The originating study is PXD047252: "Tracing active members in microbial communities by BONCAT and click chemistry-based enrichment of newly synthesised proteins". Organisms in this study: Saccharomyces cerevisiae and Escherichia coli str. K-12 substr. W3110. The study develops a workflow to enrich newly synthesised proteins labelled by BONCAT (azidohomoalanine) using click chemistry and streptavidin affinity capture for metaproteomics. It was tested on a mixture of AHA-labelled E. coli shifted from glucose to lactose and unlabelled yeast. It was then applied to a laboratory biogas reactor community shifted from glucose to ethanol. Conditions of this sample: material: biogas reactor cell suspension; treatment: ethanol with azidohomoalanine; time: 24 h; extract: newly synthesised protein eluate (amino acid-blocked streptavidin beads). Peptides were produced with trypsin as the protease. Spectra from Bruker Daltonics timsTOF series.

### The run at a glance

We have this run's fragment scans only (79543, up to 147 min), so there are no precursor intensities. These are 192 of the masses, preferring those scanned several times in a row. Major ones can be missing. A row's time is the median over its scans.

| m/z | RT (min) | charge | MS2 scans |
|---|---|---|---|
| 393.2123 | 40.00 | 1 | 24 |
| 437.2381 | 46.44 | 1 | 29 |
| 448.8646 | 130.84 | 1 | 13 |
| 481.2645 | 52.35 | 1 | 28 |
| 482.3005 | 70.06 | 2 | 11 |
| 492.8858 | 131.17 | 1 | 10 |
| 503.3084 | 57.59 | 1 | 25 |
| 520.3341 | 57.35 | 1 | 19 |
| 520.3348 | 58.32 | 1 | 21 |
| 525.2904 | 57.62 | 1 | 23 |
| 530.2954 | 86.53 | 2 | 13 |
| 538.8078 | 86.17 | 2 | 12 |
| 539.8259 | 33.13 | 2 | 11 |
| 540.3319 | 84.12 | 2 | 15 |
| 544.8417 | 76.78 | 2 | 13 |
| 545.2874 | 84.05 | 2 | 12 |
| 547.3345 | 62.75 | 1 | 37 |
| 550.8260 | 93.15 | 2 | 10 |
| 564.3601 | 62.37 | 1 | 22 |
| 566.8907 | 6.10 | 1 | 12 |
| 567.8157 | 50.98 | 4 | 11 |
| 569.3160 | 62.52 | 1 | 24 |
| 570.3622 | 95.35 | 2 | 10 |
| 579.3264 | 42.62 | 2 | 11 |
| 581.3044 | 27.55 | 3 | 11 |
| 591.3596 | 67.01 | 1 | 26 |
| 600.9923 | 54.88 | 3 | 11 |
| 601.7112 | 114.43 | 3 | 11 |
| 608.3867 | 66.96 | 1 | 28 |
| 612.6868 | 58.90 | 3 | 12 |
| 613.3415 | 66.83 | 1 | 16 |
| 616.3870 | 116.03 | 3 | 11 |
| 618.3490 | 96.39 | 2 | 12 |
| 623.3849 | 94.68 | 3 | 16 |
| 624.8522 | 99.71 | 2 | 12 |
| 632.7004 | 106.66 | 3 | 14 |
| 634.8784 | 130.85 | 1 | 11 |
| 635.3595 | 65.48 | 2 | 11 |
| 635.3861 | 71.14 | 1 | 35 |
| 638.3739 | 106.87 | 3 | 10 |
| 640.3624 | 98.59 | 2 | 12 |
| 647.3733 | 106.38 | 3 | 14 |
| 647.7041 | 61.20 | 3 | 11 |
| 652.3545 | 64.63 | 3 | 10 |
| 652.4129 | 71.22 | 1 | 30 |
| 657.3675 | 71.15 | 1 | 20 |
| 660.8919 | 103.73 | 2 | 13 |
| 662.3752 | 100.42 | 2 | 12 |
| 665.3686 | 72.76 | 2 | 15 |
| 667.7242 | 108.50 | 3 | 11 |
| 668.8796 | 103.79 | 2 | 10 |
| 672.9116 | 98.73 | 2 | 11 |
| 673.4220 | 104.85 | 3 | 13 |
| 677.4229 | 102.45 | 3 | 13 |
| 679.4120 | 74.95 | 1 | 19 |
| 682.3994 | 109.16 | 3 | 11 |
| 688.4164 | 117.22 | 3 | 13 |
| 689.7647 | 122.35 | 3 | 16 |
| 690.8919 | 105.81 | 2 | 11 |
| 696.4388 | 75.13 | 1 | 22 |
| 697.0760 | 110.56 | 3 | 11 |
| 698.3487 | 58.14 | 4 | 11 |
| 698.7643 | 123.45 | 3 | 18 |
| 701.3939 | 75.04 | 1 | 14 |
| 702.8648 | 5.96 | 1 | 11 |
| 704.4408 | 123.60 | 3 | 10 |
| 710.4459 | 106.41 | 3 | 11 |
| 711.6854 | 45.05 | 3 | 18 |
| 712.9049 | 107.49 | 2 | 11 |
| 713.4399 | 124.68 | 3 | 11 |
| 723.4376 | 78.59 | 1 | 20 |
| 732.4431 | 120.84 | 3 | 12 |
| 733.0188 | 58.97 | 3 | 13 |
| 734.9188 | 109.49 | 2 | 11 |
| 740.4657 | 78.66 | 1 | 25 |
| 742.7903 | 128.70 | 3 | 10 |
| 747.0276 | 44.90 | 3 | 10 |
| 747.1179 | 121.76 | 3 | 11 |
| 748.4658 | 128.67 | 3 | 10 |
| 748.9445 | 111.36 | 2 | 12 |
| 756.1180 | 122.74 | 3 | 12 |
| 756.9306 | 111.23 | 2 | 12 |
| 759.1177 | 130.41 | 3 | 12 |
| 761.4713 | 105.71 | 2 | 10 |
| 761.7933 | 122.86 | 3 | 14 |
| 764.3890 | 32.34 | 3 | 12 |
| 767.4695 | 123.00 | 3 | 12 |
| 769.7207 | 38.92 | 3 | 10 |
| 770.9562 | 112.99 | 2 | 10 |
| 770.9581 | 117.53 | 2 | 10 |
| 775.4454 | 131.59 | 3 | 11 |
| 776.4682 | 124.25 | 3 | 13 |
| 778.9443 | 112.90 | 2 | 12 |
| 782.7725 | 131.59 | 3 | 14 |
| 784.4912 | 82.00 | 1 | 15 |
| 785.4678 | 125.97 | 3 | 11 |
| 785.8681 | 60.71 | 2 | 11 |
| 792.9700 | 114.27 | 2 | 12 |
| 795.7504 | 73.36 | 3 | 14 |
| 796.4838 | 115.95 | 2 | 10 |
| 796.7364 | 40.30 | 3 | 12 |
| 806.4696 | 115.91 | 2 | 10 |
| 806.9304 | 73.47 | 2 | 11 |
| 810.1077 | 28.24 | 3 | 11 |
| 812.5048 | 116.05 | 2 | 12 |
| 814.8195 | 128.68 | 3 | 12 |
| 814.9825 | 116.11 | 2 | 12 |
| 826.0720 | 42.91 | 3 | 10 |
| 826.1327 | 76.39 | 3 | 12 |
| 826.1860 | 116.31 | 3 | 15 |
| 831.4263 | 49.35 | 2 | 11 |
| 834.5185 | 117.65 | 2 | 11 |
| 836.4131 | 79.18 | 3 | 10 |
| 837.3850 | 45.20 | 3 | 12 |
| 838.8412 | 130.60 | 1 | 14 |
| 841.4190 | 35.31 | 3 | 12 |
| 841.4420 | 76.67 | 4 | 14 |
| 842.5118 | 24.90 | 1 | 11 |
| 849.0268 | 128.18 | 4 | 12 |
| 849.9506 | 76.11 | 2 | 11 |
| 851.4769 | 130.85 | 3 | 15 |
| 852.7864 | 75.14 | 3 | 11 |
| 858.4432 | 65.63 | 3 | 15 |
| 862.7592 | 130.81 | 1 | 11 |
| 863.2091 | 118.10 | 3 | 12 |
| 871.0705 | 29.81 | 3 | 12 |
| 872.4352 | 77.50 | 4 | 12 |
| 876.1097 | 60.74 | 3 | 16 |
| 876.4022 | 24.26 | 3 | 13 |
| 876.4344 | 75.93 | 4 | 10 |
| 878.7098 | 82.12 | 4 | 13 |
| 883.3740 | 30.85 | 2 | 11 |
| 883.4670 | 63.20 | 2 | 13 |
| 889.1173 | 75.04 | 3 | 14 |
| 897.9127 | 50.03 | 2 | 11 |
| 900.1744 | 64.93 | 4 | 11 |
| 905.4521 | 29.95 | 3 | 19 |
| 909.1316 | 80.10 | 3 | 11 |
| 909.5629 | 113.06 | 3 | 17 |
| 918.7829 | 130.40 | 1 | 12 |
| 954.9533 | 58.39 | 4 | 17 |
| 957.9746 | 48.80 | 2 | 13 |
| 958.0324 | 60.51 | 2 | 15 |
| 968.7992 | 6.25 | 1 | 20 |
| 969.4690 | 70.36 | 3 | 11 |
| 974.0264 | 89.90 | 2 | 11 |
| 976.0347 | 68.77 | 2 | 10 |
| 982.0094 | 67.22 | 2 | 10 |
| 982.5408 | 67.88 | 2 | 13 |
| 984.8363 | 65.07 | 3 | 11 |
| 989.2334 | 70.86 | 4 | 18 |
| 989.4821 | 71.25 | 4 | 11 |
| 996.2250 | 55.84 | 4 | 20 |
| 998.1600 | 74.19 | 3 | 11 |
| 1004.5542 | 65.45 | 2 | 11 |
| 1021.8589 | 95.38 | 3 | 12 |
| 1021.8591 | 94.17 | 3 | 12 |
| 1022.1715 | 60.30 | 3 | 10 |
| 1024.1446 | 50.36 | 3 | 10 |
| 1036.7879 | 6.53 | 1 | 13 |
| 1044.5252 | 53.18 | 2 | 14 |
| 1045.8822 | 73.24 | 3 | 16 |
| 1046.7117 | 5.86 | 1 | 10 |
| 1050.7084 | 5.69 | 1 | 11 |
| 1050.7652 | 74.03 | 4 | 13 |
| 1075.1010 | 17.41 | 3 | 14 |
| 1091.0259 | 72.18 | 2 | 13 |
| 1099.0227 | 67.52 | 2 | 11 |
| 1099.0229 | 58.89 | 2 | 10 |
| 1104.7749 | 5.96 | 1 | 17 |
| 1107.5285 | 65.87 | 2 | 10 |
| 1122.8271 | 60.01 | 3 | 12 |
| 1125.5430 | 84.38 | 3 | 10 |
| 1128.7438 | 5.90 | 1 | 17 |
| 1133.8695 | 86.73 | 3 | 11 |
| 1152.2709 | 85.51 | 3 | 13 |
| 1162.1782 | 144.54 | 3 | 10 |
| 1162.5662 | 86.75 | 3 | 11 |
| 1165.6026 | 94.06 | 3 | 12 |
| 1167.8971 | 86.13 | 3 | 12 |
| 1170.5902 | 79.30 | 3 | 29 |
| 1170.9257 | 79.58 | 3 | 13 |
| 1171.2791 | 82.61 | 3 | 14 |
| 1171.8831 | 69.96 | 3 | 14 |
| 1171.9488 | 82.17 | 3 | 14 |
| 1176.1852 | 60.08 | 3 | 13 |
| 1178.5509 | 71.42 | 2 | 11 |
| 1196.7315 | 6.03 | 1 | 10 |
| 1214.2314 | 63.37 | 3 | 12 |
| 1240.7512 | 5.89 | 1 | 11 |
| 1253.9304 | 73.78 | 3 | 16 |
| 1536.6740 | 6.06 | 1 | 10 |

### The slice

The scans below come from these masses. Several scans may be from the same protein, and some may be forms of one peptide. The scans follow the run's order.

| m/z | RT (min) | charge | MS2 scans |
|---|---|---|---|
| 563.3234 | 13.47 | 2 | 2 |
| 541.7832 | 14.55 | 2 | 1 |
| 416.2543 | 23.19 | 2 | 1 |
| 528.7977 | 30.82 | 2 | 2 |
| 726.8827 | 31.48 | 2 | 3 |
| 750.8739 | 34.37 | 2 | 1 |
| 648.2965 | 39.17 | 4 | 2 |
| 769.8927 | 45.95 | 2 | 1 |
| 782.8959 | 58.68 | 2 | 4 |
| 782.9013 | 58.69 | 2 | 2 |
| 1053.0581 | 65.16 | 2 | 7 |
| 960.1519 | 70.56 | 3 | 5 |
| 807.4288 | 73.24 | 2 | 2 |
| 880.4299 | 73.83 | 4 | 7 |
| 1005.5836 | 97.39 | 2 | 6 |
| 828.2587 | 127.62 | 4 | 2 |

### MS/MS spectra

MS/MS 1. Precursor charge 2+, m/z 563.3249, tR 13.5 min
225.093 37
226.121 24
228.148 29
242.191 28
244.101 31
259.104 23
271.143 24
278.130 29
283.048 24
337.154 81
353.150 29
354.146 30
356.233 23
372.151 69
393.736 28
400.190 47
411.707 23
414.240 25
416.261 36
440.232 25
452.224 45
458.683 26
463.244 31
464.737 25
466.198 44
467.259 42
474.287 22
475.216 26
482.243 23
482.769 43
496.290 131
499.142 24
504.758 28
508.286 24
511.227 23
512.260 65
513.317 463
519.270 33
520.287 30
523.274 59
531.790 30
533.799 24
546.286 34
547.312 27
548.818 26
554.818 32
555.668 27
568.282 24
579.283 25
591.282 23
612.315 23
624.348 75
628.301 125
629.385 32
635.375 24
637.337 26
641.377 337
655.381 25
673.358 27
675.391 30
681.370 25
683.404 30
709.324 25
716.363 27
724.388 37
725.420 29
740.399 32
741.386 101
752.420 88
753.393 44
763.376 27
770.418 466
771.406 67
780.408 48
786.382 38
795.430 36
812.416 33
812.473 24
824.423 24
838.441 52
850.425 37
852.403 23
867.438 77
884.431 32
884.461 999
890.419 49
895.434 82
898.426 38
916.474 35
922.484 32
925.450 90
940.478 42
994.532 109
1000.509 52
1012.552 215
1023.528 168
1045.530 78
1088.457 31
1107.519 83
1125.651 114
Leading candidate: LKNEQPQIR - 99%
Source protein: Intermembrane phospholipid transport system binding protein MlaC (mlaC, P0ADV7, Escherichia coli)
Annotated peaks:
- internal QP, 226.121
- b2, 242.191
- b3, 356.233
- internal NEQ, 372.151
- y3, 416.261
- b4-H2O, 467.259
- y4-NH3, 496.290
- y4, 513.317
- precursor-NH3²⁺, 554.818
- y5-NH3, 624.348
- y5, 641.377
- y6-NH3, 753.393
- y6, 770.418
- b7, 838.441
- y7-NH3, 867.438
- y7, 884.461
- y8-H2O, 994.532
- y8, 1012.552

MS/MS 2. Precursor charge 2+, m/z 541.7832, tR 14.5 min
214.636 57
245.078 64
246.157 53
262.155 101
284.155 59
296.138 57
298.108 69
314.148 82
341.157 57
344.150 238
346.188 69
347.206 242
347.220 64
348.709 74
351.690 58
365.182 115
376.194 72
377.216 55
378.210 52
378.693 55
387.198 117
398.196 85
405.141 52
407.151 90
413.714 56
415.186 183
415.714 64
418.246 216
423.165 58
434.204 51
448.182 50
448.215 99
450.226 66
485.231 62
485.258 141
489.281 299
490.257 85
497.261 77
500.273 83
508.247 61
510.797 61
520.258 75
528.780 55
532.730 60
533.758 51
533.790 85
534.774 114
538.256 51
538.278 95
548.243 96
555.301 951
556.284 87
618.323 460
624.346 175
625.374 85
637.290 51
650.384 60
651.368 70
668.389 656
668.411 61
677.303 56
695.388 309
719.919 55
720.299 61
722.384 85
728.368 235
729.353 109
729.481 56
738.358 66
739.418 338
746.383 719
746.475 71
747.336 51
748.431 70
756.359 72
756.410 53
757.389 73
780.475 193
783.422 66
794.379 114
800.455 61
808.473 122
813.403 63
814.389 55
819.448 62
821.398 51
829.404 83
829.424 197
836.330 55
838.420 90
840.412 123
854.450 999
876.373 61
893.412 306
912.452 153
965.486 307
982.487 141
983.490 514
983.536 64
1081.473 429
Leading candidate: VEDALHATRA - 99%
Source protein: Chaperonin GroEL (groEL, P0A6F7, Escherichia coli)
Annotated peaks:
- y2, 246.157
- b3, 344.150
- y3, 347.206
- b4, 415.186
- y4, 418.246
- b9²⁺, 497.261
- y5-NH3, 538.278
- y5, 555.301
- y6-H2O, 650.384
- y6-NH3, 651.368
- y6, 668.389
- y7-NH3, 722.384
- y7, 739.418
- y8, 854.450
- y9-H2O, 965.486
- y9, 983.490

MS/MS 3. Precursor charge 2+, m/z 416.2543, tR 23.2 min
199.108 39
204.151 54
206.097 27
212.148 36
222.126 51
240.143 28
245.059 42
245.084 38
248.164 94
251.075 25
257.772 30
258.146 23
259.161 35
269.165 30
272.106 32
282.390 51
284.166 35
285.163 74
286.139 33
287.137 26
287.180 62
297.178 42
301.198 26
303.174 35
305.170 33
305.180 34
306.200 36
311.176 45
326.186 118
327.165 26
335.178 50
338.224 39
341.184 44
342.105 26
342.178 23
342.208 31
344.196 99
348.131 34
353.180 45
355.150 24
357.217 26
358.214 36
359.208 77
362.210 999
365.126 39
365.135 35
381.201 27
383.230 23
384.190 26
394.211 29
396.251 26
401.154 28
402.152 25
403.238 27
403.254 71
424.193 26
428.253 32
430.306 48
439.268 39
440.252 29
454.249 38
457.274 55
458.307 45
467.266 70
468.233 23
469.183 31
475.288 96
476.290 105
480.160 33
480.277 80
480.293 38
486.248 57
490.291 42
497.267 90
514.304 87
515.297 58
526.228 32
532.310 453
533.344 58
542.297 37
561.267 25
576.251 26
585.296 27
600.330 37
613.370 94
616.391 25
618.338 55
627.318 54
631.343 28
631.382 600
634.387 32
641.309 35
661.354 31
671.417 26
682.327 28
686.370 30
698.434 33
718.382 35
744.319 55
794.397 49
Leading candidate: SLVGLGGTK - 90%
Source protein: Keratin, type II cytoskeletal 2 epidermal (KRT2, P35908, Homo sapiens) (or a close relative), a common contaminant
Annotated peaks:
- y2, 248.164
- y6-NH3²⁺, 258.146
- y3, 305.180
- y4-H2O, 344.196
- b4, 357.217
- y4, 362.210
- y5-H2O, 457.274
- y5, 475.288
- y6-H2O, 514.304
- y6, 532.310
- y7-H2O, 613.370
- y7, 631.382

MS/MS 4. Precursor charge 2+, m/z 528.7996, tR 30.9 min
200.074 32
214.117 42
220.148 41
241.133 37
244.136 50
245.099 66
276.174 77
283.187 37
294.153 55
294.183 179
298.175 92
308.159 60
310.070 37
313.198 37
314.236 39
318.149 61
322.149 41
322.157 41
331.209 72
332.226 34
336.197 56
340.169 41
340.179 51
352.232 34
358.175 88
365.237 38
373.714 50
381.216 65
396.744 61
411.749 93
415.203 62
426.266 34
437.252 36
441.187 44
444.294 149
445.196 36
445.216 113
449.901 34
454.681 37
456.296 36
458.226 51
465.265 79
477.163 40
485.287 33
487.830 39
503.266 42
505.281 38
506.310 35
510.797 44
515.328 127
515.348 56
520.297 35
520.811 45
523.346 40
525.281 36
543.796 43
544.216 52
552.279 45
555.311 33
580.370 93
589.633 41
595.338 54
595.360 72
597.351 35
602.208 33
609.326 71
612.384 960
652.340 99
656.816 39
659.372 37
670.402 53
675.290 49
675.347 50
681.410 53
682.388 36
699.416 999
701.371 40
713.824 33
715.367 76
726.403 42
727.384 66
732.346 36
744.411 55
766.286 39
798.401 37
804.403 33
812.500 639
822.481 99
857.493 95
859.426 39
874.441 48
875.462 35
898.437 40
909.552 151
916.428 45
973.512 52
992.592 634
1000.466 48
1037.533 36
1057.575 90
Leading candidate: M(ox)PLPVLTNR - 60%
Source protein: Tail component of cryptic prophage CP-933P (Z6030, Q8XAJ3, Escherichia coli), if the peptide is right
Annotated peaks:
- b3-CH4SO, 294.183
- b3-H2O, 340.169
- y4-H2O, 485.287
- y6-H2O, 681.410
- y6-NH3, 682.388
- y6, 699.416
- y7, 812.500
- y8, 909.552

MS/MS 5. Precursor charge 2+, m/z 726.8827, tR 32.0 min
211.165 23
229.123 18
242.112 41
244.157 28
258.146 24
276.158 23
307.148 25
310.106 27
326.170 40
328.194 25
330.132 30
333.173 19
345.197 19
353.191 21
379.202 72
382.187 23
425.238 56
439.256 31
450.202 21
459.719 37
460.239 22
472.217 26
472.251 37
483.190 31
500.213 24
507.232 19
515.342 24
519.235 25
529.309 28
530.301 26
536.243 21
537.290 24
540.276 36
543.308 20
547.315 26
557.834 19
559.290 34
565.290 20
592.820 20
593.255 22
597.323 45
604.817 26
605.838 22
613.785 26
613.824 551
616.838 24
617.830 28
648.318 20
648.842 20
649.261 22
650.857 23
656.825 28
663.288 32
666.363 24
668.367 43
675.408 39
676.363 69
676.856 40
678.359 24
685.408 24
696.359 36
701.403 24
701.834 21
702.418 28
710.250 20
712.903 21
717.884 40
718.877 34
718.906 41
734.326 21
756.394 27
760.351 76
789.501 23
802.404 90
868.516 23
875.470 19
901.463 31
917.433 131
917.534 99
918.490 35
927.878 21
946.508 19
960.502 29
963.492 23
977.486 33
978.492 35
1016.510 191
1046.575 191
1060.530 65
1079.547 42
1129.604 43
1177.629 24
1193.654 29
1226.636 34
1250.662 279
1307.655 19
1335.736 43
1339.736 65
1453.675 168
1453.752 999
Leading candidate: unknown

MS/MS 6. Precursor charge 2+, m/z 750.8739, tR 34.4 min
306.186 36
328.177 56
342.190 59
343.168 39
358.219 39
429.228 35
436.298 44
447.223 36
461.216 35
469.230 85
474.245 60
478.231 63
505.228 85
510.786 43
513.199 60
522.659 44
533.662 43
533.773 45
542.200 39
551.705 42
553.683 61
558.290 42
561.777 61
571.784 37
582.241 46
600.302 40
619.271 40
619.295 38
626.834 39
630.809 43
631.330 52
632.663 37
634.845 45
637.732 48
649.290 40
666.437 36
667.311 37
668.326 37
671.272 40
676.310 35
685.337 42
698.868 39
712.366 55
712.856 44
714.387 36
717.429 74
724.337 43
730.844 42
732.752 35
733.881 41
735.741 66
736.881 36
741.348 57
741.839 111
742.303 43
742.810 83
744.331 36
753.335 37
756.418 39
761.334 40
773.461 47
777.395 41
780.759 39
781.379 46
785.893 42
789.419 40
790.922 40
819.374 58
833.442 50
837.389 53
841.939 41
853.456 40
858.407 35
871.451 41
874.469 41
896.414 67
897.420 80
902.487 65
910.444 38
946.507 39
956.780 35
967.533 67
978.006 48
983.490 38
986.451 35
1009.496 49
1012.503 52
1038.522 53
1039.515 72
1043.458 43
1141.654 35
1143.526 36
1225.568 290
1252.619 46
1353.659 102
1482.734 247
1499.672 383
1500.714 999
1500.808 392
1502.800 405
Leading candidate: no confident match

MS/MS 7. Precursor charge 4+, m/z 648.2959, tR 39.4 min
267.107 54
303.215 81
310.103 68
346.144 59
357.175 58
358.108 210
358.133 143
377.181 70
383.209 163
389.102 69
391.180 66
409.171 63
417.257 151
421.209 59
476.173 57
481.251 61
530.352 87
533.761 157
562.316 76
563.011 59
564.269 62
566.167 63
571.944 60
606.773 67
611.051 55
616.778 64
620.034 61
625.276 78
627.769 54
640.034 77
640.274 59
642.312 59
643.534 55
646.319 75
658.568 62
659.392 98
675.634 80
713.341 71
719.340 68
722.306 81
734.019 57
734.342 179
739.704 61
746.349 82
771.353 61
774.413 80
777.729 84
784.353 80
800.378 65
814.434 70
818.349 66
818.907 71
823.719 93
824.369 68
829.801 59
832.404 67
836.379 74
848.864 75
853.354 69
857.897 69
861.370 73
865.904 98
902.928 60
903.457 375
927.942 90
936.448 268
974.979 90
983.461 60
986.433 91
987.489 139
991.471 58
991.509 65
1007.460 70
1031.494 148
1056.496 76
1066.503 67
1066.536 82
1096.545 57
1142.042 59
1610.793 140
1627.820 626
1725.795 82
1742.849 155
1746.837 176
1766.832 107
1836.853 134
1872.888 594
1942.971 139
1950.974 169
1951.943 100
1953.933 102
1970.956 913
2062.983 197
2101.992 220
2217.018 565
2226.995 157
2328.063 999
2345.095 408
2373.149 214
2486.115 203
Leading candidate: unknown

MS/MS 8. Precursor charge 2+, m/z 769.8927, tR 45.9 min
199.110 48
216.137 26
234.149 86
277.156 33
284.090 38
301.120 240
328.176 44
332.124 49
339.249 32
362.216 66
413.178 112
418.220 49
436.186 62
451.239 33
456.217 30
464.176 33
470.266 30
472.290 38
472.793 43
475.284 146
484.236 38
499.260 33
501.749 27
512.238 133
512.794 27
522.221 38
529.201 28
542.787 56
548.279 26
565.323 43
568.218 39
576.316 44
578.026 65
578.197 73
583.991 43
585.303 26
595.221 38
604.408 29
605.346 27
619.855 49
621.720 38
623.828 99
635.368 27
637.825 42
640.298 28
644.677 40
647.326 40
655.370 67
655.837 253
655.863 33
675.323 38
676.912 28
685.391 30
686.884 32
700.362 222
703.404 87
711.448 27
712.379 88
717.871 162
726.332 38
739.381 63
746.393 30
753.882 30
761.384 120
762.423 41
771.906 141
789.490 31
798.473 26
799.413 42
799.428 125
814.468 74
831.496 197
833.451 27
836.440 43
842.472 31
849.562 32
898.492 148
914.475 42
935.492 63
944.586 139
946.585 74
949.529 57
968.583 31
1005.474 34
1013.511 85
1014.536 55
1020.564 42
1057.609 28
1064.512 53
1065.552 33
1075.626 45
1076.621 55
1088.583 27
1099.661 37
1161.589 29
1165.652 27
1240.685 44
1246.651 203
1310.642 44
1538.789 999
Leading candidate: DNAYMIKVELQSK - 99%
Source protein: Keratin, type II cytoskeletal 2 epidermal (KRT2, P35908, Homo sapiens) (or a close relative), a common contaminant
Annotated peaks:
- y2-H2O, 216.137
- y2, 234.149
- b3-NH3, 284.090
- b3, 301.120
- a4, 436.186
- b4, 464.176
- internal VELQ, 470.266
- y8²⁺, 472.793
- y4, 475.284
- b5-NH3, 578.197
- b5, 595.221
- y10²⁺, 619.855
- y11²⁺, 655.370
- y6-H2O, 685.391
- y6, 703.404
- y12²⁺, 712.379
- precursor-NH3²⁺, 761.384
- y7-NH3, 814.468
- y7, 831.496
- y8, 944.586
- y9-H2O, 1057.609
- b9, 1064.512
- y9, 1075.626
- y9 M+1, 1076.621
- precursor, 1538.789

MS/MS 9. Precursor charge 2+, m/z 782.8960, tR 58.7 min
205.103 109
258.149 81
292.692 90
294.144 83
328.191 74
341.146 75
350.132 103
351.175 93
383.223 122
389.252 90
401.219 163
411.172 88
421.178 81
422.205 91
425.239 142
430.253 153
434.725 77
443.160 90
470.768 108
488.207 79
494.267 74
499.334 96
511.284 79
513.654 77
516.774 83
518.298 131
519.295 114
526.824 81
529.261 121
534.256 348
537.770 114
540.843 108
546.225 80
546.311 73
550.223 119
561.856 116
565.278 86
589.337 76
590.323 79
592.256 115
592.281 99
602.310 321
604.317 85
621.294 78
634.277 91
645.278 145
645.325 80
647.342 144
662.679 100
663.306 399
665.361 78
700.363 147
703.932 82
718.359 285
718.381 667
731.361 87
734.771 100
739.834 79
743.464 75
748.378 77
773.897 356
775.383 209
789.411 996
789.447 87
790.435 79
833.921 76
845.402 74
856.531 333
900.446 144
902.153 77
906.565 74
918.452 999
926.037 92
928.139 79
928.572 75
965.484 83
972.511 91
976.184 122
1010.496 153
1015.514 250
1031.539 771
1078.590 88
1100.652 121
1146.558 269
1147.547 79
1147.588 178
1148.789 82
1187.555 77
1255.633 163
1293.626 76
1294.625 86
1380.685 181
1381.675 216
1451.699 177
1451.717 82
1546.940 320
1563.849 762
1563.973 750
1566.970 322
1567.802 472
Leading candidate: unassigned

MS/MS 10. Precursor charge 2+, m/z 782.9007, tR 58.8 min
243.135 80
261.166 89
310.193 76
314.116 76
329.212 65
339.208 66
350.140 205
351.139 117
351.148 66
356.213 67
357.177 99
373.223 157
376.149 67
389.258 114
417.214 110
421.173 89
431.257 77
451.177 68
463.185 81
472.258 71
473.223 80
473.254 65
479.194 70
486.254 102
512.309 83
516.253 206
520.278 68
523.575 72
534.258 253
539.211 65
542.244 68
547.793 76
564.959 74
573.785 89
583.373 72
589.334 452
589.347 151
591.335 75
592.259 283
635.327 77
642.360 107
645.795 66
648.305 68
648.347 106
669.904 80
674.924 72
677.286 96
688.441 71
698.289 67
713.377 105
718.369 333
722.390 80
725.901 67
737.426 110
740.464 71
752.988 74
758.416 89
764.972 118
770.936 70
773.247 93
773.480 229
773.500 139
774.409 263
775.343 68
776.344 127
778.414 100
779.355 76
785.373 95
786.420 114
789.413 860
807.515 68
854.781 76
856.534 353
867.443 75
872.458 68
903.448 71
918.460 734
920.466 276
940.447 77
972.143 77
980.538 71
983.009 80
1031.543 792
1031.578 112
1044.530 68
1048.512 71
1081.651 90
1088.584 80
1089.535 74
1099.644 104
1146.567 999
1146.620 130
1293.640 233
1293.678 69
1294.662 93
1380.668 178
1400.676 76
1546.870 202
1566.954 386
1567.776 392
Leading candidate: LTDFGLAAGTISNER - 45%
Source protein: Cell cycle protein kinase DBF2 (DBF2, P22204, Saccharomyces cerevisiae), if the peptide is right
Annotated peaks:
- internal TDFG, 421.173
- b5-H2O, 516.253
- b5, 534.258
- b7, 718.369
- b8, 789.413
- y9, 918.460
- y10, 1031.543
- y11, 1088.584

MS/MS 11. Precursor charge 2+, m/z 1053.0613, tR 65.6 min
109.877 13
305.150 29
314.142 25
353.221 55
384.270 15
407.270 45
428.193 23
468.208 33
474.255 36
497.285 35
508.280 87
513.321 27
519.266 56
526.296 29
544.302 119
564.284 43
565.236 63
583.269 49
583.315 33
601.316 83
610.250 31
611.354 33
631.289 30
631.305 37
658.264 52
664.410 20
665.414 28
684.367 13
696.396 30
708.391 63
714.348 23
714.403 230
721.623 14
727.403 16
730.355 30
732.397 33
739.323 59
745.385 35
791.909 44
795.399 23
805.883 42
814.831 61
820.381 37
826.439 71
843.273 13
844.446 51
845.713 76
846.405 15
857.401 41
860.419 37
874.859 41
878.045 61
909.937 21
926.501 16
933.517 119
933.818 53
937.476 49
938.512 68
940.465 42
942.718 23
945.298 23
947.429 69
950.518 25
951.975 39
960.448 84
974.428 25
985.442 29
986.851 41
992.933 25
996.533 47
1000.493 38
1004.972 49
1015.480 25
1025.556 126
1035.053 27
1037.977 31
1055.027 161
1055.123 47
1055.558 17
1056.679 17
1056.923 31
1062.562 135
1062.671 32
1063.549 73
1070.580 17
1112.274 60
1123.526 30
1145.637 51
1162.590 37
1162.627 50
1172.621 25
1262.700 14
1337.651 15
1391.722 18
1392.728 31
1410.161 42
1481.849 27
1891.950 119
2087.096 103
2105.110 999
Leading candidate: not identified

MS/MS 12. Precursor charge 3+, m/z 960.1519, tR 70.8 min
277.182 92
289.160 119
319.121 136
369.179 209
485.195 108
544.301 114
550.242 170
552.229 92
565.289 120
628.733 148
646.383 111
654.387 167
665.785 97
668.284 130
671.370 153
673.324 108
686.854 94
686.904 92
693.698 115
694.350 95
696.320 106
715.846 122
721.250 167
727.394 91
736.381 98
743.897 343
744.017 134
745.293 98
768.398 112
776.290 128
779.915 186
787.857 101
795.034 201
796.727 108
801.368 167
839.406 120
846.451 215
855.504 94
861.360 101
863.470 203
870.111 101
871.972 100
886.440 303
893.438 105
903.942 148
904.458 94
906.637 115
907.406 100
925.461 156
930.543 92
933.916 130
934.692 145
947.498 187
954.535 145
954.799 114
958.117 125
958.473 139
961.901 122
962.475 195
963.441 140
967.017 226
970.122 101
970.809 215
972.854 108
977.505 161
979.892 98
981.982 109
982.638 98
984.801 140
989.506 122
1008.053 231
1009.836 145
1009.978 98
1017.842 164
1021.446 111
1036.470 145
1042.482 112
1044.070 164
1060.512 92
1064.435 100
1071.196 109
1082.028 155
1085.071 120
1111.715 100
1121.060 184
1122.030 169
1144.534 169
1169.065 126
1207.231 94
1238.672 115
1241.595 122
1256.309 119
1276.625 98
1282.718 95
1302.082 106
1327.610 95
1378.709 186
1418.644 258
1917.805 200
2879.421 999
Leading candidate: not identified

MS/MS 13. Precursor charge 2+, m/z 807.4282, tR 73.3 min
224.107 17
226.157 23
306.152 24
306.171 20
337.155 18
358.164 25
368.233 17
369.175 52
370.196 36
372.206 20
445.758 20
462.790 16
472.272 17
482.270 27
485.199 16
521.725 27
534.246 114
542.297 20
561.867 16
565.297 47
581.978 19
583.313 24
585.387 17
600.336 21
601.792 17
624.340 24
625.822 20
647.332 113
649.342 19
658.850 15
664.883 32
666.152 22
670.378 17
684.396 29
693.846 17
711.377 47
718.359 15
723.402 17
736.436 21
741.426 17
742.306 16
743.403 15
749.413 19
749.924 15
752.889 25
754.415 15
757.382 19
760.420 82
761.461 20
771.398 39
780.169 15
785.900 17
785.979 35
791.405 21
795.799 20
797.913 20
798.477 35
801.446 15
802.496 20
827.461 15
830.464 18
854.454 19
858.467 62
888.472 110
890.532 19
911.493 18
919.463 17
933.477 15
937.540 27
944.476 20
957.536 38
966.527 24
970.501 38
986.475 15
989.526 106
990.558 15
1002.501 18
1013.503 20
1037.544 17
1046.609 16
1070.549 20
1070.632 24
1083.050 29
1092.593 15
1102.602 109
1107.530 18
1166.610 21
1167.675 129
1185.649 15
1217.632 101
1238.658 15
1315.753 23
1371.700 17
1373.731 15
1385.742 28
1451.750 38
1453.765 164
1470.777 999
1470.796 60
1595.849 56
Leading candidate: no reliable match

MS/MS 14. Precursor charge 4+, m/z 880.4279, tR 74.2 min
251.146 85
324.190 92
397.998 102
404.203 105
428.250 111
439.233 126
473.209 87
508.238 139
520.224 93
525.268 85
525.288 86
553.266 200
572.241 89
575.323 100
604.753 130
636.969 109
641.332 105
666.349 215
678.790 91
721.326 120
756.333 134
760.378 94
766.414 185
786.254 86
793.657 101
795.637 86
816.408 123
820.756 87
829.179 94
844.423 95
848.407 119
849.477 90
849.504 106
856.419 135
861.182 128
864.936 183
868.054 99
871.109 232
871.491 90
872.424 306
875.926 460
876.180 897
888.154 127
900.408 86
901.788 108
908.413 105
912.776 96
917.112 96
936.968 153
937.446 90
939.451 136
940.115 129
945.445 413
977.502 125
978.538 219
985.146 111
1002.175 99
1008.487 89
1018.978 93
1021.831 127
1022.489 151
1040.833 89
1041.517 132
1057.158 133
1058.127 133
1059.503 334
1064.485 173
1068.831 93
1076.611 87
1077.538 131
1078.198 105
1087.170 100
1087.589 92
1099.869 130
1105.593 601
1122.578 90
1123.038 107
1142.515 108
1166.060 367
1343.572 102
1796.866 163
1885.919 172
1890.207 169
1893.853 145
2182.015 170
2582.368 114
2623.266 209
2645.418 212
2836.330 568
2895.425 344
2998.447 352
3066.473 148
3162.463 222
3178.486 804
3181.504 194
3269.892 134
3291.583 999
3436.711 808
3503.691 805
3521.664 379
Leading candidate: unknown

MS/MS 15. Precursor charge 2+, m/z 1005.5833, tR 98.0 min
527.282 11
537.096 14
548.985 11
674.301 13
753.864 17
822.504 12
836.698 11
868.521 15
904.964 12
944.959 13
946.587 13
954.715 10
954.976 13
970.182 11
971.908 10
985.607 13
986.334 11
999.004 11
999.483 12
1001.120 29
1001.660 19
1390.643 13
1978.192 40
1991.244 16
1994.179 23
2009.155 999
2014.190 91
Leading candidate: unassigned

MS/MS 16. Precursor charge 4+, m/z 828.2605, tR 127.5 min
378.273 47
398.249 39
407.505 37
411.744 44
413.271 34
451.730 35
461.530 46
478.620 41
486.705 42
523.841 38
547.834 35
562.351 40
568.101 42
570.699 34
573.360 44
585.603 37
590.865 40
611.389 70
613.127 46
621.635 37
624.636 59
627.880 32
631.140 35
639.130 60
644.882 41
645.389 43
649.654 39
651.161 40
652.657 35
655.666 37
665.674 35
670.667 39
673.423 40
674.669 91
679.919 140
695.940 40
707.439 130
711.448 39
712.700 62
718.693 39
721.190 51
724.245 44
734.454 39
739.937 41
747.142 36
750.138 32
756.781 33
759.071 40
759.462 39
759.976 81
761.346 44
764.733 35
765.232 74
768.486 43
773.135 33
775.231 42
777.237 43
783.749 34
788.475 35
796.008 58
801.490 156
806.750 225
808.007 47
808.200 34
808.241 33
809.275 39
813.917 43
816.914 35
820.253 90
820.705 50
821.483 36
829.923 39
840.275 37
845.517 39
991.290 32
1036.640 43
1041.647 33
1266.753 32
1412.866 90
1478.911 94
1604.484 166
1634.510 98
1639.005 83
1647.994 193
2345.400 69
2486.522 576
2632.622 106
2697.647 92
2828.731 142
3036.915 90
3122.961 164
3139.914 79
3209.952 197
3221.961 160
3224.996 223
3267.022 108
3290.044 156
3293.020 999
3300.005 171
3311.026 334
Leading candidate: none found

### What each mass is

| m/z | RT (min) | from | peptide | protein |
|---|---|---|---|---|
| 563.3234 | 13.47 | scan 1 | LKNEQPQIR | mlaC |
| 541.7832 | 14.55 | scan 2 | VEDALHATRA | groEL |
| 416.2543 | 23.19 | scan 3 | SLVGLGGTK | KRT2 of Homo sapiens (or a close relative), a contaminant |
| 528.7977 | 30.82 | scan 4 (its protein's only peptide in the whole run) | M(ox)PLPVLTNR (uncertain) | Tail component of cryptic prophage CP-933P (Q8XAJ3), if the peptide is right (rests on one peptide) |
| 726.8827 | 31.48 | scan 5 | unlabelled | - |
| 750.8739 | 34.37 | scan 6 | unlabelled | - |
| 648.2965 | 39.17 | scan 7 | unlabelled | - |
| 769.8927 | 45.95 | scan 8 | DNAYMIKVELQSK | KRT2 of Homo sapiens (or a close relative), a contaminant |
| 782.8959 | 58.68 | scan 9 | unlabelled | - |
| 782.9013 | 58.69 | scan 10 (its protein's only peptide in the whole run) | LTDFGLAAGTISNER (only a guess) | DBF2, if the peptide is right (rests on one peptide) |
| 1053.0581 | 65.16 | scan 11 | unlabelled | - |
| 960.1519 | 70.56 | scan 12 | unlabelled | - |
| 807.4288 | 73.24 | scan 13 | unlabelled | - |
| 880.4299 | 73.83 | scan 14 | unlabelled | - |
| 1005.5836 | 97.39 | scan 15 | unlabelled | - |
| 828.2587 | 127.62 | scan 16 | unlabelled | - |

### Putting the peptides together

- Scans 3 and 8: 2 peptides of Keratin, type II cytoskeletal 2 epidermal (KRT2, P35908, Homo sapiens), a common contaminant. These scans cover residues 62-70 and 290-302 of its 639 residues.